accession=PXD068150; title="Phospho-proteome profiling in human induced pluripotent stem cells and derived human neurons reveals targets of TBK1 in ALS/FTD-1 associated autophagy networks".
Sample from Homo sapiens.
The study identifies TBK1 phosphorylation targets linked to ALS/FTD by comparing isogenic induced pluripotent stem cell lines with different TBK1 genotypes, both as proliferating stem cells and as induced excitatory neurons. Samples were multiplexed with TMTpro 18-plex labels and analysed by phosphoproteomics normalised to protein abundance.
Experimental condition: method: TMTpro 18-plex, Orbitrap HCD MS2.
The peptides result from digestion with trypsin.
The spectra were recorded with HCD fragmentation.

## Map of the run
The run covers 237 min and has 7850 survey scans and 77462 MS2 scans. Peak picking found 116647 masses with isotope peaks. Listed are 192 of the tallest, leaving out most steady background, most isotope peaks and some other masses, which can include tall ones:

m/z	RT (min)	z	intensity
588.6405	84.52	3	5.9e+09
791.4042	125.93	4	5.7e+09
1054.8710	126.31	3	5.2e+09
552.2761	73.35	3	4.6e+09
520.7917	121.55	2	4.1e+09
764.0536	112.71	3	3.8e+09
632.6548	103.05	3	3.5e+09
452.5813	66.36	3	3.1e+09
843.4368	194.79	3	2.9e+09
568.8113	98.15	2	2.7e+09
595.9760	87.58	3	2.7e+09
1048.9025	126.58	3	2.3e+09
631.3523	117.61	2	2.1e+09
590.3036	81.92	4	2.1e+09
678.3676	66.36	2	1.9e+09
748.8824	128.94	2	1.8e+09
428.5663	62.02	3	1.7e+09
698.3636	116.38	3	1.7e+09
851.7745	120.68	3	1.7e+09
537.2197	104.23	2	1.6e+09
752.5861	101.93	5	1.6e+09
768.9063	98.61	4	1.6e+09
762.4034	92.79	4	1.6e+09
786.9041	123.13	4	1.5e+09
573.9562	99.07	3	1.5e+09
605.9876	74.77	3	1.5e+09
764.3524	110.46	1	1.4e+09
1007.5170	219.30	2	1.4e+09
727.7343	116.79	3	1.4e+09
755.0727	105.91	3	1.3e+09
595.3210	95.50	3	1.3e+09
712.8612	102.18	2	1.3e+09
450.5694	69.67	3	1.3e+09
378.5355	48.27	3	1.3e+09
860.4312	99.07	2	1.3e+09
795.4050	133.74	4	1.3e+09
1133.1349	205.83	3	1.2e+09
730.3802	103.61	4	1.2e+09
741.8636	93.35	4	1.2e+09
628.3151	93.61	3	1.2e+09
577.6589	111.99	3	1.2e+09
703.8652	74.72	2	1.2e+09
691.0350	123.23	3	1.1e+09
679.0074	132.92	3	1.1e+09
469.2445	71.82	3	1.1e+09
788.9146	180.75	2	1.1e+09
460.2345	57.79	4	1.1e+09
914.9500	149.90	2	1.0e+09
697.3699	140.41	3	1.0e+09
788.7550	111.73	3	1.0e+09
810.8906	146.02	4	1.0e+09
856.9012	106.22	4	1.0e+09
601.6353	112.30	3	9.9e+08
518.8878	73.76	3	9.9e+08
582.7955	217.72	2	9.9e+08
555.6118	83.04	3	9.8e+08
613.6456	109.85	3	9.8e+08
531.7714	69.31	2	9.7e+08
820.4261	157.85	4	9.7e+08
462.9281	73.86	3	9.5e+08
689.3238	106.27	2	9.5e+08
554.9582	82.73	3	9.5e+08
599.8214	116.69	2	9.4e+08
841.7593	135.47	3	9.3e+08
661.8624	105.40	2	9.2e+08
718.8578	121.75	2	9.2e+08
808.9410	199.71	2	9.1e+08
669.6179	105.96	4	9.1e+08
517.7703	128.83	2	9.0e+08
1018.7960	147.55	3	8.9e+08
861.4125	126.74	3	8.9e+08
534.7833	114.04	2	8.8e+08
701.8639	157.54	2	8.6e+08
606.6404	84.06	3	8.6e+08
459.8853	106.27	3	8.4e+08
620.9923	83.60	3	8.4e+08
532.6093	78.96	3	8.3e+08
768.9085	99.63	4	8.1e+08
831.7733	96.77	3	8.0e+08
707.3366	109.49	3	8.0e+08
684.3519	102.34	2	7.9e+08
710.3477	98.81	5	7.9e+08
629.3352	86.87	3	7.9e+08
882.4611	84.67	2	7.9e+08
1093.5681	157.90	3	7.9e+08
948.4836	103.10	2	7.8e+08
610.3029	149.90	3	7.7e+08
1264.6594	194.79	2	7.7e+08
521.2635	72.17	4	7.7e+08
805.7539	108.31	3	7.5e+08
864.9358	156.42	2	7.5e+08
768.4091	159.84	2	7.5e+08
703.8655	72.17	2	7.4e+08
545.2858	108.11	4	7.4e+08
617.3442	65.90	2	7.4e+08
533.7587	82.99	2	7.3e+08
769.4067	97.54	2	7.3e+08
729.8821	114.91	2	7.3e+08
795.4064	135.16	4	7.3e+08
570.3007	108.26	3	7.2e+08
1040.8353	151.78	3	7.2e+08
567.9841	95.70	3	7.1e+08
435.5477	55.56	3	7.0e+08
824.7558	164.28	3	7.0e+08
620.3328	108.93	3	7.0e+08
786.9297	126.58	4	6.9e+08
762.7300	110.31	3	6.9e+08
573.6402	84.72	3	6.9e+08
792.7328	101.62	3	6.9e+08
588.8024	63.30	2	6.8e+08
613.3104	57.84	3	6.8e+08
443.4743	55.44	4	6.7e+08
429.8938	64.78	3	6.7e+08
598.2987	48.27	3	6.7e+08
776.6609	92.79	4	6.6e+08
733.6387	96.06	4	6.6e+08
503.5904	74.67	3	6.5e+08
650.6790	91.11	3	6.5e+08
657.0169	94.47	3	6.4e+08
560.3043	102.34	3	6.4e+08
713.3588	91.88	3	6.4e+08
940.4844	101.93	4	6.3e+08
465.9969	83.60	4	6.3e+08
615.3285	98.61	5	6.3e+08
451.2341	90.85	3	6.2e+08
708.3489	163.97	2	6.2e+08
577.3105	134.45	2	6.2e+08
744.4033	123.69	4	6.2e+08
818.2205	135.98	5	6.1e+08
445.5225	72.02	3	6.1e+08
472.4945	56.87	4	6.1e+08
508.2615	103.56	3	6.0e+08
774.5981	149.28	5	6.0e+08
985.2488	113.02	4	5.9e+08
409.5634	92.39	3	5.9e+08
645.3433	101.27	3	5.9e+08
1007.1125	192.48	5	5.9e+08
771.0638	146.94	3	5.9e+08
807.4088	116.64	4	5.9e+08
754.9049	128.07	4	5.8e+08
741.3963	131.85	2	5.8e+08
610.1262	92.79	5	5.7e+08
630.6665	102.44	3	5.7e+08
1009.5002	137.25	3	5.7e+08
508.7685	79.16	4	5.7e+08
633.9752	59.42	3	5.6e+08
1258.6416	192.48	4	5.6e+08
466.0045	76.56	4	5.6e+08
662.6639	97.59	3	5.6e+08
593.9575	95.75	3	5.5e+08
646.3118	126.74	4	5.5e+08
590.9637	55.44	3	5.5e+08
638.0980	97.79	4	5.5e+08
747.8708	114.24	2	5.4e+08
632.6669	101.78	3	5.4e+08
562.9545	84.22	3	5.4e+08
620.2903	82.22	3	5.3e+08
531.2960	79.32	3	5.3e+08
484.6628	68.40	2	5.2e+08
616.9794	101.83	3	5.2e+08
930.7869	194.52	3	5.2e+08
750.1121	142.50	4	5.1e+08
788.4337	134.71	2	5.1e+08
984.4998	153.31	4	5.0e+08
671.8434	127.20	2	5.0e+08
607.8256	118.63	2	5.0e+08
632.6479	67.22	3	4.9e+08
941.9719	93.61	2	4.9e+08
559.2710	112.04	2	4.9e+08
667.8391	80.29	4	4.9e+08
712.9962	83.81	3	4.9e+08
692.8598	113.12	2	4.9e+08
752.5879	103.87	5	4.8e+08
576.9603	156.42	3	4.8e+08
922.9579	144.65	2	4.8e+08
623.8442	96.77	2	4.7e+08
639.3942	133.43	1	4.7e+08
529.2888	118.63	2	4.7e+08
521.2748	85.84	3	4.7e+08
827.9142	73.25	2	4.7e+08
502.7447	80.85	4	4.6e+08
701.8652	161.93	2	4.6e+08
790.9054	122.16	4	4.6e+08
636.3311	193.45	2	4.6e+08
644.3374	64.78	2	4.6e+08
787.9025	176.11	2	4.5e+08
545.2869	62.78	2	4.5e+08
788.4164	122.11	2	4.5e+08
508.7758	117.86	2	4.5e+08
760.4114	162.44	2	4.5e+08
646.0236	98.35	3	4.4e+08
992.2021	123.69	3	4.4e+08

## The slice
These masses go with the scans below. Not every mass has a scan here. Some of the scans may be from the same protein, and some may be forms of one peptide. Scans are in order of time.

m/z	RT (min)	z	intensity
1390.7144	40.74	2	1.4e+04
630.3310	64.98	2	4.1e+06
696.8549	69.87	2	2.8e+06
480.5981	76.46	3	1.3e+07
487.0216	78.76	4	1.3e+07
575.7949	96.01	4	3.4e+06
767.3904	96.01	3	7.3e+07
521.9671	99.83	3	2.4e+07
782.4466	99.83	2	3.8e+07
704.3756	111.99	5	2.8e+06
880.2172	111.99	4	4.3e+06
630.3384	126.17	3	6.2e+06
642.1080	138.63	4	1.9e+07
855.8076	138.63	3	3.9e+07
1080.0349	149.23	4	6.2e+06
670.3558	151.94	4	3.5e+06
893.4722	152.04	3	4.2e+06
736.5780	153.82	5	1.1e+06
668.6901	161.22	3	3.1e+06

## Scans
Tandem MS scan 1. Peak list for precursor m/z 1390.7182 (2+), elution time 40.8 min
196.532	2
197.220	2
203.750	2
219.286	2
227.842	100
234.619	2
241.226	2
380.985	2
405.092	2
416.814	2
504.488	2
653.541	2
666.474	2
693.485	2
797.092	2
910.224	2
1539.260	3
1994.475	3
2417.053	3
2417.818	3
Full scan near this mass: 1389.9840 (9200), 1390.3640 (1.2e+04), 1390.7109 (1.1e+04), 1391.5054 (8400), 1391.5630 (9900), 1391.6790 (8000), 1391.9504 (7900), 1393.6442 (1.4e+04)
Candidate: none found

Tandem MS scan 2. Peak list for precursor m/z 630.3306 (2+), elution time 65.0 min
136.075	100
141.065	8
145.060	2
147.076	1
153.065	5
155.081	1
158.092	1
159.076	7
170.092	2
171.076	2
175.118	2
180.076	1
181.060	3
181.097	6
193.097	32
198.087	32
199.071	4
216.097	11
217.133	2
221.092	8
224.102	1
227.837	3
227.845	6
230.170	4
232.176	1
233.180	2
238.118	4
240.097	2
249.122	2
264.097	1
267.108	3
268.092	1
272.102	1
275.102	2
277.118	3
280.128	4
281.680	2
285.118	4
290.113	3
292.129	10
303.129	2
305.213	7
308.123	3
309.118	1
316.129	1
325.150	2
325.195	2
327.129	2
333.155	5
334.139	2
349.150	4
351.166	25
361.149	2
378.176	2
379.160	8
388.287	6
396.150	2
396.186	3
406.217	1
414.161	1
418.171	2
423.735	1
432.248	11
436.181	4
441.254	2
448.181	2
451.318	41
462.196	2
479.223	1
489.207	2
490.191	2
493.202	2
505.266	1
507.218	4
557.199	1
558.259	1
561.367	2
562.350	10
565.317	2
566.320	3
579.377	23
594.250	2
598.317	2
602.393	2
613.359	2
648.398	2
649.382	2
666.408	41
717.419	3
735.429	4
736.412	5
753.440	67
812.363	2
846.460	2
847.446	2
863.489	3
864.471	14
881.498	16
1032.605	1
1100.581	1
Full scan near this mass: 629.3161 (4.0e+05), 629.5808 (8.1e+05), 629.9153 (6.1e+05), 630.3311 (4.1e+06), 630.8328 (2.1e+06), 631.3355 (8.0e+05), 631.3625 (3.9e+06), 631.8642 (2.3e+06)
Candidate: ASGYQSSQK[TMTpro] [firm]
Source protein: Hepatoma-derived growth factor (HDGF, P51858)
Fragment assignments: 136.075 imm. Y | 753.440 y4 | 666.408 y3 | 451.318 y1 | 193.097 int. GY-CO | 198.087 b3-H2O | 351.166 a4 | 579.377 y2 | 881.498 y5 | 864.471 y5-NH3 | 432.248 y5-H2O^2+ | 216.097 b3 | 562.350 y2-NH3 | 292.129 int. YQ | 221.092 int. GY | 379.160 b4 | 141.065 b2-H2O | 305.213 cleaved tag | 159.076 b2 | 736.412 y4-NH3 | 349.150 int. GYQ | 436.181 int. SGYQ | 735.429 y4-H2O | 507.218 b5 | 285.118 int. QSS-H2O | 290.113 int. SGY-H2O | 308.123 int. SGY | 863.489 y5-H2O | 361.149 b4-H2O | 649.382 y3-NH3 | 561.367 y2-H2O | 594.250 b6 | 490.191 b5-NH3 | 145.060 int. SG | 648.398 y3-H2O | 441.254 y5^2+ | 489.207 b5-H2O | 303.129 int. QSS | 479.223 a5

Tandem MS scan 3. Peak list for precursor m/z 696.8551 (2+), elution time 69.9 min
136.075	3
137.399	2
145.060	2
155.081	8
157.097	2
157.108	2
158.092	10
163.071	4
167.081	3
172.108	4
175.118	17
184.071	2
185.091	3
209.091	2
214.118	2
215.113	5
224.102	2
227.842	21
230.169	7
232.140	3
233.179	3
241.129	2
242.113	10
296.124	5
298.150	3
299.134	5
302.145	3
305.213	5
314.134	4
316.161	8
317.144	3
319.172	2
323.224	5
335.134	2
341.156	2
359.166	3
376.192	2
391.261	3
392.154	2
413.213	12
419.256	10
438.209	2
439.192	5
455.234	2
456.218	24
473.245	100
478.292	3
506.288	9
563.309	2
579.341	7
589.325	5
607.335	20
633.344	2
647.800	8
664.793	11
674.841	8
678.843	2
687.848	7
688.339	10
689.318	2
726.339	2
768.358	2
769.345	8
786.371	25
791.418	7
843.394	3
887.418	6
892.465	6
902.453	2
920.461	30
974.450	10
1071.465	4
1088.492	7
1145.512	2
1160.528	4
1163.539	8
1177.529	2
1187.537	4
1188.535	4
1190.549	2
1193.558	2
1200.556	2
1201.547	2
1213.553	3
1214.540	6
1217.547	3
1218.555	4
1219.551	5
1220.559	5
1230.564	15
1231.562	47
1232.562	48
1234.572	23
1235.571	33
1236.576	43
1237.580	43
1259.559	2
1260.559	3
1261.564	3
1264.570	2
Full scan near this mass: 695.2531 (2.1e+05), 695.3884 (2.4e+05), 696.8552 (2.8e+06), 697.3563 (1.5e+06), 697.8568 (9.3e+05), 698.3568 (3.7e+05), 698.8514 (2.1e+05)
Candidate: [TMTpro]-NSTPSEPGSGR [firm]
Source protein: Hepatoma-derived growth factor (HDGF, P51858)
Fragment assignments: 473.245 y5 | 920.461 b6 | 786.371 y8 | 456.218 y5-NH3 | 607.335 b3 | 175.118 y1 | 688.339 precursor-NH3^2+ | 974.450 y10 | 158.092 y1-NH3 | 242.113 int. PGS | 419.256 b1 | 506.288 b2 | 769.345 y8-NH3 | 687.848 precursor-H2O^2+ | 791.418 b5 | 579.341 a3 | 887.418 y9 | 892.465 a6 | 299.134 int. PGSG | 215.113 y2-NH3 | 589.325 b3-H2O | 296.124 int. PSE-H2O | 305.213 cleaved tag | 314.134 int. PSE | 232.140 y2 | 302.145 y3-NH3 | 359.166 y4-NH3 | 478.292 a2 | 391.261 a1 | 902.453 b6-H2O | 157.108 y1-H2O | 689.318 y7 | 376.192 y4 | 455.234 y5-H2O | 224.102 int. PGS-H2O | 768.358 y8-H2O | 319.172 y3

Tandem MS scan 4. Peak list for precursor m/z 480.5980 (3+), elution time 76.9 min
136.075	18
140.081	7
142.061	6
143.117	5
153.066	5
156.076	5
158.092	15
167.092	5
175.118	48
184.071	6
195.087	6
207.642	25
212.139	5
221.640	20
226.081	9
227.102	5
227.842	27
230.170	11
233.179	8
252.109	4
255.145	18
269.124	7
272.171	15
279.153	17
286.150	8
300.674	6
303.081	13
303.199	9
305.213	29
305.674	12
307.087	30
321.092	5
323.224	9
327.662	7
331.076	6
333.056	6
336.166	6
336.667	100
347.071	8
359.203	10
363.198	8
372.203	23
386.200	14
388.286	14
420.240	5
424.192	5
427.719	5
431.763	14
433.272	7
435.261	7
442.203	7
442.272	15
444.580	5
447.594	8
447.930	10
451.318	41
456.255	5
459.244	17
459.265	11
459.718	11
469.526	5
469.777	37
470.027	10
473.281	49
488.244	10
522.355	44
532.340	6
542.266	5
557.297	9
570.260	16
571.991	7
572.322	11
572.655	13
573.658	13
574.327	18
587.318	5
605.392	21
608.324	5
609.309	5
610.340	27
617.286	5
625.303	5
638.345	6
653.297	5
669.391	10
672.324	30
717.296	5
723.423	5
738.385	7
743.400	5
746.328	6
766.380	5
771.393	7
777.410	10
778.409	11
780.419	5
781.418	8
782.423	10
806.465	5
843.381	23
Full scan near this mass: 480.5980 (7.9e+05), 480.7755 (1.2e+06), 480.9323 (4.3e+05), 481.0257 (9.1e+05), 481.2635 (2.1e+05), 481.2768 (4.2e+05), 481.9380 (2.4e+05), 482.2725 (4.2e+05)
Candidate: [TMTpro]-HDDVM[Oxidation]AK[TMTpro] [firm]
Source protein: 26S proteasome non-ATPase regulatory subunit 1 (PSMD1, Q99460)
Fragment assignments: 336.667 b3^2+ | 522.355 y2 | 451.318 y1 | 672.324 b3 | 305.213 cleaved tag | 605.392 y3-CH4SO | 221.640 b1^2+ | 279.153 b2^2+ | 442.272 b1 | 386.200 b4^2+ | 459.265 precursor-CH4SO^3+ | 459.718 b5^2+ | 669.391 y3 | 557.297 b2 | 771.393 b4 | 327.662 b3-H2O^2+ | 743.400 a4

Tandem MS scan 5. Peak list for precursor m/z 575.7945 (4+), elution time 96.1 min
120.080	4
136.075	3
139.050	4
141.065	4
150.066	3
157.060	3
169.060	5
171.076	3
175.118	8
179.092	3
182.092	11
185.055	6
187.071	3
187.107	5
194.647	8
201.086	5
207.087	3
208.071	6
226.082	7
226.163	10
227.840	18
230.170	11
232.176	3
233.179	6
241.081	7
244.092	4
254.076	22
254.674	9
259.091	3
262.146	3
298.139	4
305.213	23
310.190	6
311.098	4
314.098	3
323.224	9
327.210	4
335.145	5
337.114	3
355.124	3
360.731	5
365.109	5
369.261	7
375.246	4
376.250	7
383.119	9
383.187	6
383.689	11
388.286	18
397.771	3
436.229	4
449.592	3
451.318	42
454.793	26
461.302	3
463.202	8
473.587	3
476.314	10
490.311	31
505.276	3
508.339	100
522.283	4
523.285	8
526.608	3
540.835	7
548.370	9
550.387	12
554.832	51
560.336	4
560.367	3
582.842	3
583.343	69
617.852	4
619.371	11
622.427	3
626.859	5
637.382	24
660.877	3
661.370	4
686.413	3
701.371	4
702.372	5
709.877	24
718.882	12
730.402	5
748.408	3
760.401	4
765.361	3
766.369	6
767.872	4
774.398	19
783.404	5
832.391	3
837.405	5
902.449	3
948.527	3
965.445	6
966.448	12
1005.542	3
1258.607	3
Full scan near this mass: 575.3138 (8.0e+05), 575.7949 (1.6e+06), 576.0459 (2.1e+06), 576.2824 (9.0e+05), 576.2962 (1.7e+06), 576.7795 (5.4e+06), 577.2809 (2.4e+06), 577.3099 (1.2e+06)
Candidate: [TMTpro]-K[TMTpro]GNAEGSS[Phospho]DEEGK[TMTpro] [tentative]; alternatively [TMTpro]-K[TMTpro]GNAEGS[Phospho]SDEEGK[TMTpro] [speculative]
Positional isomers that this scan does not fully resolve.
Source protein: Hepatoma-derived growth factor (HDGF, P51858)
Fragment assignments, assuming the first: 508.339 y2 | 583.343 b6^2+ | 554.832 b5^2+ | 451.318 y1 | 490.311 b4^2+ | 454.793 b3^2+ | 637.382 y3 | 305.213 cleaved tag | 718.882 b9-H3PO4^2+ | 619.371 y3-H2O | 226.163 y1^2+ | 254.674 y2^2+ | 241.081 int. EE-H2O | 369.261 b1^2+ | 310.190 y3-H2O^2+ | 201.086 int. AE | 626.859 b7^2+ | 783.404 b10-H3PO4^2+ | 169.060 int. EG-H2O | 661.370 b8-H3PO4^2+ | 767.872 b9^2+ | 617.852 b7-H2O^2+ | 397.771 b2^2+ | 748.408 y4-H2O | 187.071 int. EG | 259.091 int. EE | 832.391 b10^2+

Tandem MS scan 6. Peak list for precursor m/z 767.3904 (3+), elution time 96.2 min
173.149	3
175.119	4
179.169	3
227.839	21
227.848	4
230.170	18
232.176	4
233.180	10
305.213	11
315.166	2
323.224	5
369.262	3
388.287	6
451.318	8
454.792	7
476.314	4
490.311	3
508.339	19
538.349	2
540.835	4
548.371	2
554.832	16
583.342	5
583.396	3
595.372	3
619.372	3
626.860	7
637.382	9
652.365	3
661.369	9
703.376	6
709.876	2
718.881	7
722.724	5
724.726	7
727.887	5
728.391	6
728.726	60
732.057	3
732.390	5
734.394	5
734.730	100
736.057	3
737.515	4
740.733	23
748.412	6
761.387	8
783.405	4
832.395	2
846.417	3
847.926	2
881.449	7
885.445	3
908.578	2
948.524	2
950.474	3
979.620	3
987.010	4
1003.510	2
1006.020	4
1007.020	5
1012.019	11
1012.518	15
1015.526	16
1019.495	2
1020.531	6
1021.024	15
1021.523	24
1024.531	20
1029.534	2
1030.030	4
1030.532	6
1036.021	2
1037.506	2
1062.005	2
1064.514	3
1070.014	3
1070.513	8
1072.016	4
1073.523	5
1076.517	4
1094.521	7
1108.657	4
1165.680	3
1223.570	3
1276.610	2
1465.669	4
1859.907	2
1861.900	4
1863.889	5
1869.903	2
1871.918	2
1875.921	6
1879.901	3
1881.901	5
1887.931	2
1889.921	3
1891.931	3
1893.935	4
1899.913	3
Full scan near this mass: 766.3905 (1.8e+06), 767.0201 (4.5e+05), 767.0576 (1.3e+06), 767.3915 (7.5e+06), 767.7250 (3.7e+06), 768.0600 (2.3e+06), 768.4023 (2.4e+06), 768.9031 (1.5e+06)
Candidate: [TMTpro]-K[TMTpro]GNAEGSS[Phospho]DEEGK[TMTpro] [good]
Source protein: Hepatoma-derived growth factor (HDGF, P51858)
Fragment assignments: 734.730 precursor-H3PO4^3+ | 508.339 y2 | 554.832 b5^2+ | 305.213 cleaved tag | 661.369 b8-H3PO4^2+ | 637.382 y3 | 761.387 precursor-H2O^3+ | 451.318 y1 | 454.792 b3^2+ | 718.881 b9-H3PO4^2+ | 626.860 b7^2+ | 1094.521 y8-H3PO4 | 881.449 y5 | 748.412 y4-H2O | 583.342 b6^2+ | 1108.657 b5 | 1465.669 y12-H3PO4 | 783.405 b10-H3PO4^2+ | 737.515 b1 | 619.372 y3-H2O | 950.474 y6-H3PO4 | 490.311 b4^2+ | 1165.680 b6 | 1223.570 y9-H3PO4 | 979.620 b4 | 369.262 b1^2+ | 847.926 b11-H3PO4^2+ | 832.395 b10^2+ | 1037.506 y7-H3PO4 | 908.578 b3

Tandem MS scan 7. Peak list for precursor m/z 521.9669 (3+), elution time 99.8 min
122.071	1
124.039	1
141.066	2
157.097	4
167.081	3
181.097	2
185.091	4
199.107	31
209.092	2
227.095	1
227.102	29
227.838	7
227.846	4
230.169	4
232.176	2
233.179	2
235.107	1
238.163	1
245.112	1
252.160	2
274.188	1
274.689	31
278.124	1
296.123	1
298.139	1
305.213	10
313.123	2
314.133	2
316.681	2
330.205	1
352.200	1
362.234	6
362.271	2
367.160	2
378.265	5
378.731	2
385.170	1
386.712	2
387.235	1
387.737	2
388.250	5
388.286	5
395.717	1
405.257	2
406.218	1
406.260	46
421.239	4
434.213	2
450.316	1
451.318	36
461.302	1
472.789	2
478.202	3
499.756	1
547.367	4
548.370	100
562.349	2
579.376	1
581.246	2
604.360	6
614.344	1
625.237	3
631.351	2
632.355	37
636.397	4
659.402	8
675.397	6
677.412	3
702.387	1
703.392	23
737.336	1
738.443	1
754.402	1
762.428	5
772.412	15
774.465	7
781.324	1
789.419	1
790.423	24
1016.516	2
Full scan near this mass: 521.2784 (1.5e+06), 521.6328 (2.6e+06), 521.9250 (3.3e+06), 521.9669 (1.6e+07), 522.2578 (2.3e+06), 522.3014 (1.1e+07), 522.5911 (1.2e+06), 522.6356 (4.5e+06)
Candidate: [TMTpro]-TPEASPEPK[TMTpro] [firm]
Source protein: 26S proteasome non-ATPase regulatory subunit 1 (PSMD1, Q99460)
Fragment assignments: 548.370 y2 | 406.260 b1 | 632.355 b3 | 451.318 y1 | 199.107 int. PE-CO | 274.689 y2^2+ | 227.102 int. PE | 790.423 b5 | 703.392 b4 | 772.412 b5-H2O | 305.213 cleaved tag | 659.402 y3-H2O | 774.465 y4 | 604.360 a3 | 675.397 a4 | 378.265 a1 | 762.428 a5 | 157.097 int. SP-CO | 185.091 int. SP | 677.412 y3 | 167.081 int. SP-H2O | 378.731 y4-H2O^2+ | 387.737 y4^2+ | 209.092 int. PE-H2O | 314.133 int. SPE | 1016.516 b7 | 298.139 int. PEA | 330.205 y3-H2O^2+ | 385.170 int. PEAS | 296.123 int. SPE-H2O | 614.344 b3-H2O

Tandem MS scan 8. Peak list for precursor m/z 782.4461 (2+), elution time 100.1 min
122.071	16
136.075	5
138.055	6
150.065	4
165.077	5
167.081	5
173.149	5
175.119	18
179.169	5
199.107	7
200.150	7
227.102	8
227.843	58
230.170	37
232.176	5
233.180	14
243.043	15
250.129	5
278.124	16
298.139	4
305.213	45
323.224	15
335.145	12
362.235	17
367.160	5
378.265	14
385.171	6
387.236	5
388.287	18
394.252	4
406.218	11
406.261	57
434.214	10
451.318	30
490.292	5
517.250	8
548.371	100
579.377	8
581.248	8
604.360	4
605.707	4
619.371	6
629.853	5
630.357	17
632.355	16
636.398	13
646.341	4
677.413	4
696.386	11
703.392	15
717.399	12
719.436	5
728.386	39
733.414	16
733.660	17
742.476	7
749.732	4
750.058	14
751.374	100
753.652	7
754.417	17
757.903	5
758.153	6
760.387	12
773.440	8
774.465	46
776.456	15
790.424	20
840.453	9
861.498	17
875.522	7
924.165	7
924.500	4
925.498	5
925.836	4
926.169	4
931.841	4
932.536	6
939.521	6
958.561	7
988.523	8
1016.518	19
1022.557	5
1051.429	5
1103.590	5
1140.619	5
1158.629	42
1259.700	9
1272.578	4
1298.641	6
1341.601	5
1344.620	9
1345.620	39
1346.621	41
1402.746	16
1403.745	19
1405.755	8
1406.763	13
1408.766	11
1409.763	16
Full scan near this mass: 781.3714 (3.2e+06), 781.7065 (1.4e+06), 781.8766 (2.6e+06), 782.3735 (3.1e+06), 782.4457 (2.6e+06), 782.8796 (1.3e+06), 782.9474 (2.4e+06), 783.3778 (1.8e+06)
Same neutral mass as scan 7, in a different charge state and at about the same time. Recurring here: that scan's b3, b4, b5, b7, y1, y2, y3 and y4.
Candidate: [TMTpro]-TPEASPEPK[TMTpro] [firm]
Source protein: 26S proteasome non-ATPase regulatory subunit 1 (PSMD1, Q99460)
Fragment assignments: 548.371 y2 | 406.261 b1 | 774.465 y4 | 305.213 cleaved tag | 1158.629 y8 | 451.318 y1 | 790.424 b5 | 1016.518 b7 | 861.498 y5 | 632.355 b3 | 703.392 b4 | 378.265 a1 | 988.523 a7 | 773.440 precursor-H2O^2+ | 932.536 y6 | 385.171 int. PEAS | 1140.619 y8-H2O | 677.413 y3 | 604.360 a3 | 298.139 int. PEA

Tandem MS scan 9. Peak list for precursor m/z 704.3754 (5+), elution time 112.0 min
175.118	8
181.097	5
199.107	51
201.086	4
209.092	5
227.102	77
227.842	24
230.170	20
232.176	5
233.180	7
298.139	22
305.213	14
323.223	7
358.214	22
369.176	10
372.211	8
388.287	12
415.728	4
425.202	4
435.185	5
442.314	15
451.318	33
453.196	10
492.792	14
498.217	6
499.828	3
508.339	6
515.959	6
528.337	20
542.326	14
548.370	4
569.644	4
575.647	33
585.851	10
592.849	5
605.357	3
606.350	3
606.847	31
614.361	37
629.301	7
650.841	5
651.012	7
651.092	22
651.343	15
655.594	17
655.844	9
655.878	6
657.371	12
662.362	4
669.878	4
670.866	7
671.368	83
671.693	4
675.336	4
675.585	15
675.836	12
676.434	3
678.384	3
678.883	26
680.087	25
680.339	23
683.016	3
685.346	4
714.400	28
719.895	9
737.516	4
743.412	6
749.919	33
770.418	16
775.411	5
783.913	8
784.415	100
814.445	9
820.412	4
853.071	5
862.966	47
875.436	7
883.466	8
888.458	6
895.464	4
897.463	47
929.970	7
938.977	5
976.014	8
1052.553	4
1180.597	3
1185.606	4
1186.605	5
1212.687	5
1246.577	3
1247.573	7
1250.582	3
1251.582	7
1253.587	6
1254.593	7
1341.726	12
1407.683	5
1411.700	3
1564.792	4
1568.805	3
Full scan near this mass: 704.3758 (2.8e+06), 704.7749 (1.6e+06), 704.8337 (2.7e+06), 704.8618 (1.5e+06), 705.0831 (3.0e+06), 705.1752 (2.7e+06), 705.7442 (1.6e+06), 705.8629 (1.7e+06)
Candidate: [TMTpro]-K[TMTpro]SC[Carbamidomethyl]VEEPEPEPEAAEGDGDK[TMTpro]K[TMTpro] [firm]
Source protein: Hepatoma-derived growth factor (HDGF, P51858)
Fragment assignments: 784.415 b8^2+ | 671.368 b6^2+ | 227.102 int. EP | 199.107 int. EP-CO | 897.463 b10^2+ | 862.966 y11^2+ | 614.361 y6^2+ | 451.318 y1 | 575.647 y11^3+ | 749.919 y9^2+ | 606.847 b5^2+ | 714.400 y8^2+ | 678.883 y7^2+ | 298.139 int. PEA | 528.337 y4^2+ | 651.343 y13^3+ M+1 | 442.314 y2^2+ | 305.213 cleaved tag | 492.792 b3^2+ | 542.326 b4^2+ | 1341.726 b6 | 453.196 int. EPEP | 369.176 int. PEAA | 585.851 y5^2+ | 814.445 y10^2+ | 719.895 b7^2+ | 976.014 y13^2+ | 651.012 y13^3+ | 498.217 int. PEAAE | 888.458 b10-H2O^2+ | 775.411 b8-H2O^2+ | 1212.687 b5 | 209.092 int. EP-H2O | 669.878 y7-H2O^2+ | 662.362 b6-H2O^2+ | 737.516 b1 | 201.086 int. EA | 499.828 y3^2+ | 605.357 y6-H2O^2+

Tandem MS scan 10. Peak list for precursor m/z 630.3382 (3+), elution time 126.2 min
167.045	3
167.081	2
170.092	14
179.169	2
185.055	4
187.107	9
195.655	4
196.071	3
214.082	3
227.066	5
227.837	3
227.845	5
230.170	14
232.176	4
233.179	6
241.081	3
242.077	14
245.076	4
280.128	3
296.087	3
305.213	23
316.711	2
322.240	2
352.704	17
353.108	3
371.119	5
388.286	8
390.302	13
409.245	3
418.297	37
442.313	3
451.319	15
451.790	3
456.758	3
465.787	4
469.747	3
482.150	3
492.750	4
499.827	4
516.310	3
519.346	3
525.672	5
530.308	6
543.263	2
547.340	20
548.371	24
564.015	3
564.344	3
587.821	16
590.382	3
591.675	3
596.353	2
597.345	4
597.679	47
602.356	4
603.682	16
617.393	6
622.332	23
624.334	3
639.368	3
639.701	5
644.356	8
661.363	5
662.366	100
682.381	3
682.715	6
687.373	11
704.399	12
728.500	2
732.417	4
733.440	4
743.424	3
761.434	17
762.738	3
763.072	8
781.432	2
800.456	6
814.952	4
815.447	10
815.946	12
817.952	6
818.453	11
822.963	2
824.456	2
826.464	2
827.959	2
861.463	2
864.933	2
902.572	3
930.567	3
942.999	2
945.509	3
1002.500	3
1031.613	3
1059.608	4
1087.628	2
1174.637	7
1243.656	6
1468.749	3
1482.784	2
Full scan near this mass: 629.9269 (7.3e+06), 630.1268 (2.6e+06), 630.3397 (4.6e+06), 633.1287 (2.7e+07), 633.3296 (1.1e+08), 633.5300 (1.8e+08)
Candidate: [TMTpro]-RAGDLLEDS[Phospho]PK[TMTpro] [firm]
Source protein: Hepatoma-derived growth factor (HDGF, P51858)
Fragment assignments: 597.679 precursor-H3PO4^3+ | 548.371 y2 | 305.213 cleaved tag | 622.332 b9-H3PO4^2+ | 352.704 b4^2+ | 587.821 b8^2+ | 451.319 y1 | 704.399 b4 | 687.373 b4-NH3 | 1174.637 b8 | 1243.656 b9-H3PO4 | 530.308 b7^2+ | 800.456 b5-NH3 | 617.393 y3-H3PO4 | 732.417 y4-H3PO4 | 465.787 b6^2+ | 1059.608 b7 | 409.245 b5^2+ | 624.334 precursor-H2O^3+ | 1031.613 a7 | 930.567 b6 | 902.572 a6 | 861.463 y5-H3PO4 | 1087.628 y7-H3PO4

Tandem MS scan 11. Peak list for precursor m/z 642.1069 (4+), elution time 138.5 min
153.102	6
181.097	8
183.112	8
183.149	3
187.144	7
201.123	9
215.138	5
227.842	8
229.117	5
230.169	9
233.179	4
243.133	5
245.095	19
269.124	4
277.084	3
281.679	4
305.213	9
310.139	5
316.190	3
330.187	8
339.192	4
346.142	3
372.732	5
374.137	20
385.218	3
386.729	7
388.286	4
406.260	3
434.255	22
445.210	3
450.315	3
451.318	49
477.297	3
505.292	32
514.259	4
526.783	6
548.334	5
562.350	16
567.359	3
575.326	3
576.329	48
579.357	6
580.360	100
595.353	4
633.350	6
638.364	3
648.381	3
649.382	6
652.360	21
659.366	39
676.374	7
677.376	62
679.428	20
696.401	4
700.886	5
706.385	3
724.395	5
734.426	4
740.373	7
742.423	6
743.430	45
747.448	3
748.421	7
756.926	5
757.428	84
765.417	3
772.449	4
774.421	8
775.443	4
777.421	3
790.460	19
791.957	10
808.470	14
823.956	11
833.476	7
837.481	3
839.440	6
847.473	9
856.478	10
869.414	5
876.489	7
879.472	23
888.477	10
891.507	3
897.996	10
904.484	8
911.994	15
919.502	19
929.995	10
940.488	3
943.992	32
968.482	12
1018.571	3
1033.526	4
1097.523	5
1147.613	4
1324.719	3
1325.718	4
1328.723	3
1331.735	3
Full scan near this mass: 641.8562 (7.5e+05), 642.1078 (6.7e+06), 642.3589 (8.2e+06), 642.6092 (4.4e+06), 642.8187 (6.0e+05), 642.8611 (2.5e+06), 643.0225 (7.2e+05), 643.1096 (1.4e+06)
Candidate: [TMTpro]-EAATLEVERPLPM[Oxidation]EVEK[TMTpro] [firm]
Source protein: Hepatoma-derived growth factor (HDGF, P51858)
Fragment assignments: 580.360 y2 | 757.428 b11^2+ | 677.376 b4 | 451.318 y1 | 576.329 b3 | 659.366 b4-H2O | 505.292 b2 | 943.992 b14^2+ | 879.472 b13^2+ | 434.255 b1 | 652.360 b9^2+ | 679.428 y3 | 374.137 int. PM[Oxidation]E | 790.460 b5 | 245.095 int. PM[Oxidation] | 919.502 b6 | 562.350 y2-H2O | 808.470 y4 | 823.956 y11^2+ | 888.477 y12^2+ | 856.478 y12-CH4SO^2+ | 791.957 y11-CH4SO^2+ | 201.123 int. EV-CO | 305.213 cleaved tag | 774.421 y10^2+ | 187.144 int. TL-CO | 748.421 b11-H2O^2+ | 742.423 y10-CH4SO^2+ | 526.783 y6^2+ | 649.382 a4 | 548.334 a3 | 243.133 int. LE | 229.117 int. EV | 215.138 int. TL | 700.886 b10^2+ | 281.679 y2-H2O^2+ | 772.449 b5-H2O | 1147.613 b8 | 514.259 int. EVER | 406.260 a1 | 277.084 int. M[Oxidation]E | 1018.571 b7 | 385.218 int. VER | 477.297 a2 | 891.507 a6 | 765.417 y10-H2O^2+

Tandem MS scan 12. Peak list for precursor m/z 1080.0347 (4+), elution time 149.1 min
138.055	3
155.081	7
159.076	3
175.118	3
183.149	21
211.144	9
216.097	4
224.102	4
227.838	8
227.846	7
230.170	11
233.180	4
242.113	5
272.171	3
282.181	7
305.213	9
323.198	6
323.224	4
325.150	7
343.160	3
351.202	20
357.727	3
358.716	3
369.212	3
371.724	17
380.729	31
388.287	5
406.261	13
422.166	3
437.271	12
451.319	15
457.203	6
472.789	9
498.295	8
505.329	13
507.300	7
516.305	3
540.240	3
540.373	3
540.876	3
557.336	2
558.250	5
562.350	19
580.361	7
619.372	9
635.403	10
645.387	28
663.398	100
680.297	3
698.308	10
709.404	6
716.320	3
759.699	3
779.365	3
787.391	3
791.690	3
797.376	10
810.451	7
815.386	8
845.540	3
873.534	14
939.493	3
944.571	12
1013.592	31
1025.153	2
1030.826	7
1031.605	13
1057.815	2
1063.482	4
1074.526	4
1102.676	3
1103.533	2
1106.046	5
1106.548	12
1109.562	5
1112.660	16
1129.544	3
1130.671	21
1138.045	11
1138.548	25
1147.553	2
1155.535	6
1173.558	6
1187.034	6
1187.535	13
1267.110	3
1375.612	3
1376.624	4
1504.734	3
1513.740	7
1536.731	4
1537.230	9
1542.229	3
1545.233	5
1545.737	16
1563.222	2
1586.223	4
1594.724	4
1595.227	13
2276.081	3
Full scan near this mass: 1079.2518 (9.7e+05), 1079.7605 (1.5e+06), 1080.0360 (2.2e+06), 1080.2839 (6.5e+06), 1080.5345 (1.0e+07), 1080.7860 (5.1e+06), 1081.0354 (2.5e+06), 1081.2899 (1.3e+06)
Candidate: [TMTpro]-TVGTPIASVPGSTNTGTVPGS[Phospho]EK[TMTpro]DSDSM[Oxidation]ETEEK[TMTpro] [fair]; alternatively [TMTpro]-TVGTPIASVPGSTNTGTVPGSEK[TMTpro]DS[Phospho]DSM[Oxidation]ETEEK[TMTpro] [speculative]
Positional isomers that this scan does not fully resolve.
Source protein: 26S proteasome non-ATPase regulatory subunit 1 (PSMD1, Q99460)
Fragment assignments, assuming the first: 663.398 b4 | 1013.592 b8-H2O | 645.387 b4-H2O | 1138.548 y15-H3PO4^2+ M+1 | 183.149 int. PI-CO | 1130.671 b9 | 562.350 b3 | 1545.737 y24-H3PO4^2+ M+1 | 1112.660 b9-H2O | 451.319 y1 | 873.534 b6 | 1187.535 y15^2+ M+1 | 406.261 b1 | 1031.605 b8 | 505.329 b2 | 944.571 b7 | 1138.045 y15-H3PO4^2+ | 635.403 a4 | 305.213 cleaved tag | 211.144 int. PI | 282.181 int. PIA | 810.451 y4 | 155.081 int. PG | 580.361 y2 | 1187.034 y15^2+ | 1173.558 y7 | 457.203 int. PGSTN | 709.404 y3 | 242.113 int. PGS | 558.250 int. PGSTNT | 1545.233 y24-H3PO4^2+ | 1109.562 y7-CH4SO | 216.097 int. TN | 224.102 int. PGS-H2O | 1376.624 y9 M+1 | 845.540 a6 | 939.493 y5 | 1102.676 a9 | 1375.612 y9 | 343.160 int. PGST | 791.690 y15^3+ | 369.212 int. GTPI | 159.076 int. GT

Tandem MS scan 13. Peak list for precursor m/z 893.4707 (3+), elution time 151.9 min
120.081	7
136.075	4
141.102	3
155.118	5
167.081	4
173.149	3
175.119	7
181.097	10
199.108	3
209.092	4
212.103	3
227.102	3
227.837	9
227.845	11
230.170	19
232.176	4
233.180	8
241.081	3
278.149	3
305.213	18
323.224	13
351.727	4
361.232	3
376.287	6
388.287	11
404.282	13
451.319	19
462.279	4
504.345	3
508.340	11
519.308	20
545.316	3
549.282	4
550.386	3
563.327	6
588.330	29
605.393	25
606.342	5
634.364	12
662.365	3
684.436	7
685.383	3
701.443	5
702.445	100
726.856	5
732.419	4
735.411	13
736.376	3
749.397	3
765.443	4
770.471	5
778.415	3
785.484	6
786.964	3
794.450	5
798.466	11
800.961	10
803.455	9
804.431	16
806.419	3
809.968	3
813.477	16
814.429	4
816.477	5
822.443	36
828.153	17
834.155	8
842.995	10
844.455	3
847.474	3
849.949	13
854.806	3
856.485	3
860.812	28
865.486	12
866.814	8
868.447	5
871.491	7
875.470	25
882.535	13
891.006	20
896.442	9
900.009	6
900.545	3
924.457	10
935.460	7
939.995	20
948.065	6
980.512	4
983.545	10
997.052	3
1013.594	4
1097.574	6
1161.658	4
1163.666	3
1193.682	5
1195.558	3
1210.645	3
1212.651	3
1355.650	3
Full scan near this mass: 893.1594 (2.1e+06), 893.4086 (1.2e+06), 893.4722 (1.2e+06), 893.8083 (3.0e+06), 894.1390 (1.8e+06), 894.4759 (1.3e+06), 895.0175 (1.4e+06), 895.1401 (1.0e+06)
Candidate: [TMTpro]-VDS[Phospho]PLPSDK[TMTpro]APT[Phospho]PPGK[TMTpro] [firm]
Source protein: Transmembrane protein 115 (TMEM115, Q12893)
Fragment assignments: 702.445 y4 | 588.330 b3-H3PO4 | 860.812 precursor-H3PO4^3+ | 605.393 y3 | 519.308 b2 | 939.995 b12-H3PO4^2+ | 451.319 y1 | 305.213 cleaved tag | 882.535 y6-H3PO4 | 404.282 b1 | 849.949 b10^2+ | 508.340 y2 | 798.466 b5-H3PO4 | 842.995 y11-H3PO4^2+ | 800.961 b10-H3PO4^2+ | 803.455 int. PSDK[TMTpro]A | 896.442 b5 | 684.436 y4-H2O | 376.287 a1 | 948.065 y13-H3PO4^2+ | 1097.574 b8-H3PO4 | 785.484 y5-H3PO4 | 868.447 a5 | 980.512 y6 | 732.419 int. PSDK[TMTpro] | 765.443 b9-H3PO4^2+ | 814.429 b9^2+ | 351.727 y4^2+ | 1195.558 b8 | 997.052 y13^2+ | 685.383 b4-H3PO4 | 504.345 int. K[TMTpro]A

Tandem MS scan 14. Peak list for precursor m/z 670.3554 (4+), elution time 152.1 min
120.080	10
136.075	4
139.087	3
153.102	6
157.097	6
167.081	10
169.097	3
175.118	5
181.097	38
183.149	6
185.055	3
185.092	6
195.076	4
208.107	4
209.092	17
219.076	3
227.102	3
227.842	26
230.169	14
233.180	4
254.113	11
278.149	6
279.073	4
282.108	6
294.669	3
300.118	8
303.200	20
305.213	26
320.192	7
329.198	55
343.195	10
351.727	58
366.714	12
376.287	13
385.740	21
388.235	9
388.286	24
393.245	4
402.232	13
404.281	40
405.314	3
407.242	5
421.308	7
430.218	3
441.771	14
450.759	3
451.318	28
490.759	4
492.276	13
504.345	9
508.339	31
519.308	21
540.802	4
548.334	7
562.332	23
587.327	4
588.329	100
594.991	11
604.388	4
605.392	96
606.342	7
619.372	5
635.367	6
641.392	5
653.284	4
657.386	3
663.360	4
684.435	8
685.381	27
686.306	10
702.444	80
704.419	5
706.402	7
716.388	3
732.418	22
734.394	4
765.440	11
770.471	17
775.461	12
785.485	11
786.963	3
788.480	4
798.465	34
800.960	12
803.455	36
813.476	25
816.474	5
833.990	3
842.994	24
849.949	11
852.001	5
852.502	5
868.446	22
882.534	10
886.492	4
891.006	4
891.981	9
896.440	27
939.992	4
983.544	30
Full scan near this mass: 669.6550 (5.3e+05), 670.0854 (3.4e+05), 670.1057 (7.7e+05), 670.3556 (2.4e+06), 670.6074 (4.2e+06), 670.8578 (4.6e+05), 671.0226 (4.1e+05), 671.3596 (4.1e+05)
The same neutral mass as scan 13, in a different charge state and at about the same time. The peaks in common include scan 13's b2, b5, b10^2+, y1, y2, y3, y4 and y4^2+.
Candidate: [TMTpro]-VDS[Phospho]PLPSDK[TMTpro]APT[Phospho]PPGK[TMTpro] [firm]
Source protein: Transmembrane protein 115 (TMEM115, Q12893)
Fragment assignments: 588.329 b3-H3PO4 | 605.392 y3 | 702.444 y4 | 351.727 y4^2+ | 404.281 b1 | 803.455 int. PSDK[TMTpro]A | 798.465 b5-H3PO4 | 508.339 y2 | 451.318 y1 | 685.381 b4-H3PO4 | 896.440 b5 | 305.213 cleaved tag | 842.994 y11-H3PO4^2+ | 732.418 int. PSDK[TMTpro] | 868.446 a5 | 519.308 b2 | 303.200 y3^2+ | 441.771 y6-H3PO4^2+ | 376.287 a1 | 800.960 b10-H3PO4^2+ | 594.991 y11^3+ | 765.440 b9-H3PO4^2+ | 785.485 y5-H3PO4 | 849.949 b10^2+ | 167.081 int. PS-H2O | 882.534 y6-H3PO4 | 686.306 b3 | 891.981 y11^2+ | 504.345 int. K[TMTpro]A | 684.435 y4-H2O | 300.118 int. PSD | 706.402 int. SDK[TMTpro]A | 548.334 int. DK[TMTpro] | 635.367 int. SDK[TMTpro] | 157.097 int. PS-CO | 185.092 int. PS | 282.108 int. PSD-H2O | 619.372 int. DK[TMTpro]A | 393.245 y5-H3PO4^2+ | 939.992 b12-H3PO4^2+ | 490.759 y6^2+ | 279.073 int. PT[Phospho] | 169.097 int. AP

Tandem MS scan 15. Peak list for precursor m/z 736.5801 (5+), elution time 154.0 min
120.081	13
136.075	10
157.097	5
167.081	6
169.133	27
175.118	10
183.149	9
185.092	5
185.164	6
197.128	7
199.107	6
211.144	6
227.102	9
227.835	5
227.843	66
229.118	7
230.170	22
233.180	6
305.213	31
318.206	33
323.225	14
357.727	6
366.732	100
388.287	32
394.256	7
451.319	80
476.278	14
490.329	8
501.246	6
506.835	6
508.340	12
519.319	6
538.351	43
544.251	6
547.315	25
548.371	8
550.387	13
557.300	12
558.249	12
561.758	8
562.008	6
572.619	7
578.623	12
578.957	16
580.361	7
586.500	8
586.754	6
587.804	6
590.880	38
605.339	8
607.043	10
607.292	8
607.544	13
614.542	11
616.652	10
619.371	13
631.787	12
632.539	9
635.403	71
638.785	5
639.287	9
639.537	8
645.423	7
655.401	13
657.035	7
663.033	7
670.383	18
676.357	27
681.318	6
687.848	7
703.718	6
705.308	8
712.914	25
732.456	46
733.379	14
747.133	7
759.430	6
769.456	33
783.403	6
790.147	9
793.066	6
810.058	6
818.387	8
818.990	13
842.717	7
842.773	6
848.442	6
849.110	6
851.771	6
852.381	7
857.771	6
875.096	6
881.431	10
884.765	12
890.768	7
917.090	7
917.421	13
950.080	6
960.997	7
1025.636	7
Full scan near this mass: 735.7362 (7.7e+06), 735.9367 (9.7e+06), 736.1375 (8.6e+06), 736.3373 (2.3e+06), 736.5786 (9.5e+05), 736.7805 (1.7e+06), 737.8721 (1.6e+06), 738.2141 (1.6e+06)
Candidate: [TMTpro]-GNAEGS[Phospho]S[Phospho]DEEGK[TMTpro]LVIDEPAK[TMTpro]EK[TMTpro] [firm]
Source protein: Hepatoma-derived growth factor (HDGF, P51858)
Fragment assignments: 451.319 y1 | 732.456 int. EGK[TMTpro]L | 590.880 y5^2+ | 769.456 y8^2+ | 305.213 cleaved tag | 676.357 b4 | 712.914 y7^2+ | 547.315 b3 | 476.278 b2 | 733.379 b5 | 655.401 y6^2+ | 619.371 int. EGK[TMTpro] | 818.990 y9^2+ | 790.147 y13^3+ | 394.256 y5^3+ | 747.133 y12^3+ | 580.361 y2 | 519.319 a3 | 506.835 y3^2+

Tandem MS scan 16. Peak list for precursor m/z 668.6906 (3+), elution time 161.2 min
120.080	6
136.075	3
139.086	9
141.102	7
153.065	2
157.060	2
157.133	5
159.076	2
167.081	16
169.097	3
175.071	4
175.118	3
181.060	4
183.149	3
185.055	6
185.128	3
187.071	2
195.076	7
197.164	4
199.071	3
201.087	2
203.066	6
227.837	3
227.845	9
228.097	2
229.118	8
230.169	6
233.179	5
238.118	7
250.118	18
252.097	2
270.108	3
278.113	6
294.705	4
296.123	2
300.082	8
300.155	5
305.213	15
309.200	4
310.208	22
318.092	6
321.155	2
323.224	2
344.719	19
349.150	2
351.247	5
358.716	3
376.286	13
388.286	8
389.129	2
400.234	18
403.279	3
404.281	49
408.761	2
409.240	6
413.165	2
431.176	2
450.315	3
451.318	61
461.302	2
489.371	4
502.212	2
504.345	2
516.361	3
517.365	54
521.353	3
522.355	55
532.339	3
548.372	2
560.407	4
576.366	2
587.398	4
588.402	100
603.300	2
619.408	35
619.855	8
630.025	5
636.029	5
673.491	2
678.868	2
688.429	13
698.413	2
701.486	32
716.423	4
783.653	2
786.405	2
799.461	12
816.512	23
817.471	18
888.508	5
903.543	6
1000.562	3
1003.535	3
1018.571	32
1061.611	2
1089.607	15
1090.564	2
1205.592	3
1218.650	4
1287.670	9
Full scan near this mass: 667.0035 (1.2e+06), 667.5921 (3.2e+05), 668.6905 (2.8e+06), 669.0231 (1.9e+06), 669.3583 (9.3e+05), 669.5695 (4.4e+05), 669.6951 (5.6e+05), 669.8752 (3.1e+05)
Candidate: [TMTpro]-VIAIDSDAES[Phospho]PAK[TMTpro] [firm]
Source protein: Retinoblastoma-like protein 1 (RBL1, P28749)
Fragment assignments: 588.402 b3 | 451.318 y1 | 522.355 y2 | 517.365 b2 | 404.281 b1 | 619.408 y3 | 701.486 b4 | 1018.571 b7 | 816.512 b5 | 310.208 y3^2+ | 344.719 y4-H3PO4^2+ | 817.471 y5-H3PO4 | 305.213 cleaved tag | 1089.607 b8 | 376.286 a1 | 688.429 y4-H3PO4 | 1287.670 b10-H3PO4 | 300.082 int. DSD-H2O | 229.118 int. ID | 141.102 int. PA-CO | 903.543 b6 | 318.092 int. DSD | 409.240 y5-H3PO4^2+ | 203.066 int. DS | 185.055 int. DS-H2O | 636.029 precursor-H3PO4^3+ | 300.155 int. AID | 888.508 y6-H3PO4 | 157.133 int. IA-CO | 560.407 a3 | 489.371 a2 | 175.071 int. DS-CO | 1218.650 b9 | 185.128 int. IA | 1003.535 y7-H3PO4 | 169.097 int. PA | 1205.592 y9-H3PO4 | 1000.562 b7-H2O | 673.491 a4 | 1090.564 y8-H3PO4 | 201.087 int. AE | 159.076 int. DA-CO | 431.176 int. IDSD | 389.129 int. DSDA | 603.300 y9-H3PO4^2+ | 786.405 y4 | 187.071 int. DA | 504.345 y2-H2O | 1061.611 a8

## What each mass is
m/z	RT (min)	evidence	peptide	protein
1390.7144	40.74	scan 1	unknown	-
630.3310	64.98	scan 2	ASGYQSSQK[TMTpro]	HDGF
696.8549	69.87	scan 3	[TMTpro]-NSTPSEPGSGR	HDGF
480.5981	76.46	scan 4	[TMTpro]-HDDVM[Oxidation]AK[TMTpro]	PSMD1
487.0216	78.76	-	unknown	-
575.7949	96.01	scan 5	[TMTpro]-K[TMTpro]GNAEGSS[Phospho]DEEGK[TMTpro] (site uncertain)	HDGF
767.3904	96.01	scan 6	[TMTpro]-K[TMTpro]GNAEGSS[Phospho]DEEGK[TMTpro]	HDGF
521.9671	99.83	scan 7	[TMTpro]-TPEASPEPK[TMTpro]	PSMD1
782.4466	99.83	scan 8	[TMTpro]-TPEASPEPK[TMTpro]	PSMD1
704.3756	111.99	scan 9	[TMTpro]-K[TMTpro]SC[Carbamidomethyl]VEEPEPEPEAAEGDGDK[TMTpro]K[TMTpro]	HDGF
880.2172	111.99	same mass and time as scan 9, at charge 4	[TMTpro]-K[TMTpro]SC[Carbamidomethyl]VEEPEPEPEAAEGDGDK[TMTpro]K[TMTpro]	HDGF
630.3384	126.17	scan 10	[TMTpro]-RAGDLLEDS[Phospho]PK[TMTpro]	HDGF
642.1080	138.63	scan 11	[TMTpro]-EAATLEVERPLPM[Oxidation]EVEK[TMTpro]	HDGF
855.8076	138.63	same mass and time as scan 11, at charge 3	[TMTpro]-EAATLEVERPLPM[Oxidation]EVEK[TMTpro]	HDGF
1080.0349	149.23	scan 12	[TMTpro]-TVGTPIASVPGSTNTGTVPGS[Phospho]EK[TMTpro]DSDSM[Oxidation]ETEEK[TMTpro] (site uncertain)	PSMD1
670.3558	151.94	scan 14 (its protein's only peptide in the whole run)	[TMTpro]-VDS[Phospho]PLPSDK[TMTpro]APT[Phospho]PPGK[TMTpro]	TMEM115 (rests on one peptide)
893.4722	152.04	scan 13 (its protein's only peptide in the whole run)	[TMTpro]-VDS[Phospho]PLPSDK[TMTpro]APT[Phospho]PPGK[TMTpro]	TMEM115 (rests on one peptide)
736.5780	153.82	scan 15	[TMTpro]-GNAEGS[Phospho]S[Phospho]DEEGK[TMTpro]LVIDEPAK[TMTpro]EK[TMTpro]	HDGF
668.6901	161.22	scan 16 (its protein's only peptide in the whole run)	[TMTpro]-VIAIDSDAES[Phospho]PAK[TMTpro]	RBL1 (rests on one peptide)

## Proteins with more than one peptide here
- Scans 2, 3, 5, 6, 9, 10, 11 and 15: 7 peptides of Hepatoma-derived growth factor (HDGF, P51858). These scans cover residues 97-148, 157-167 and 181-208 of its 240 residues.
- Scans 4, 7, 8 and 12: 3 peptides of 26S proteasome non-ATPase regulatory subunit 1 (PSMD1, Q99460). These scans cover residues 270-302, 311-319 and 721-727 of its 953 residues.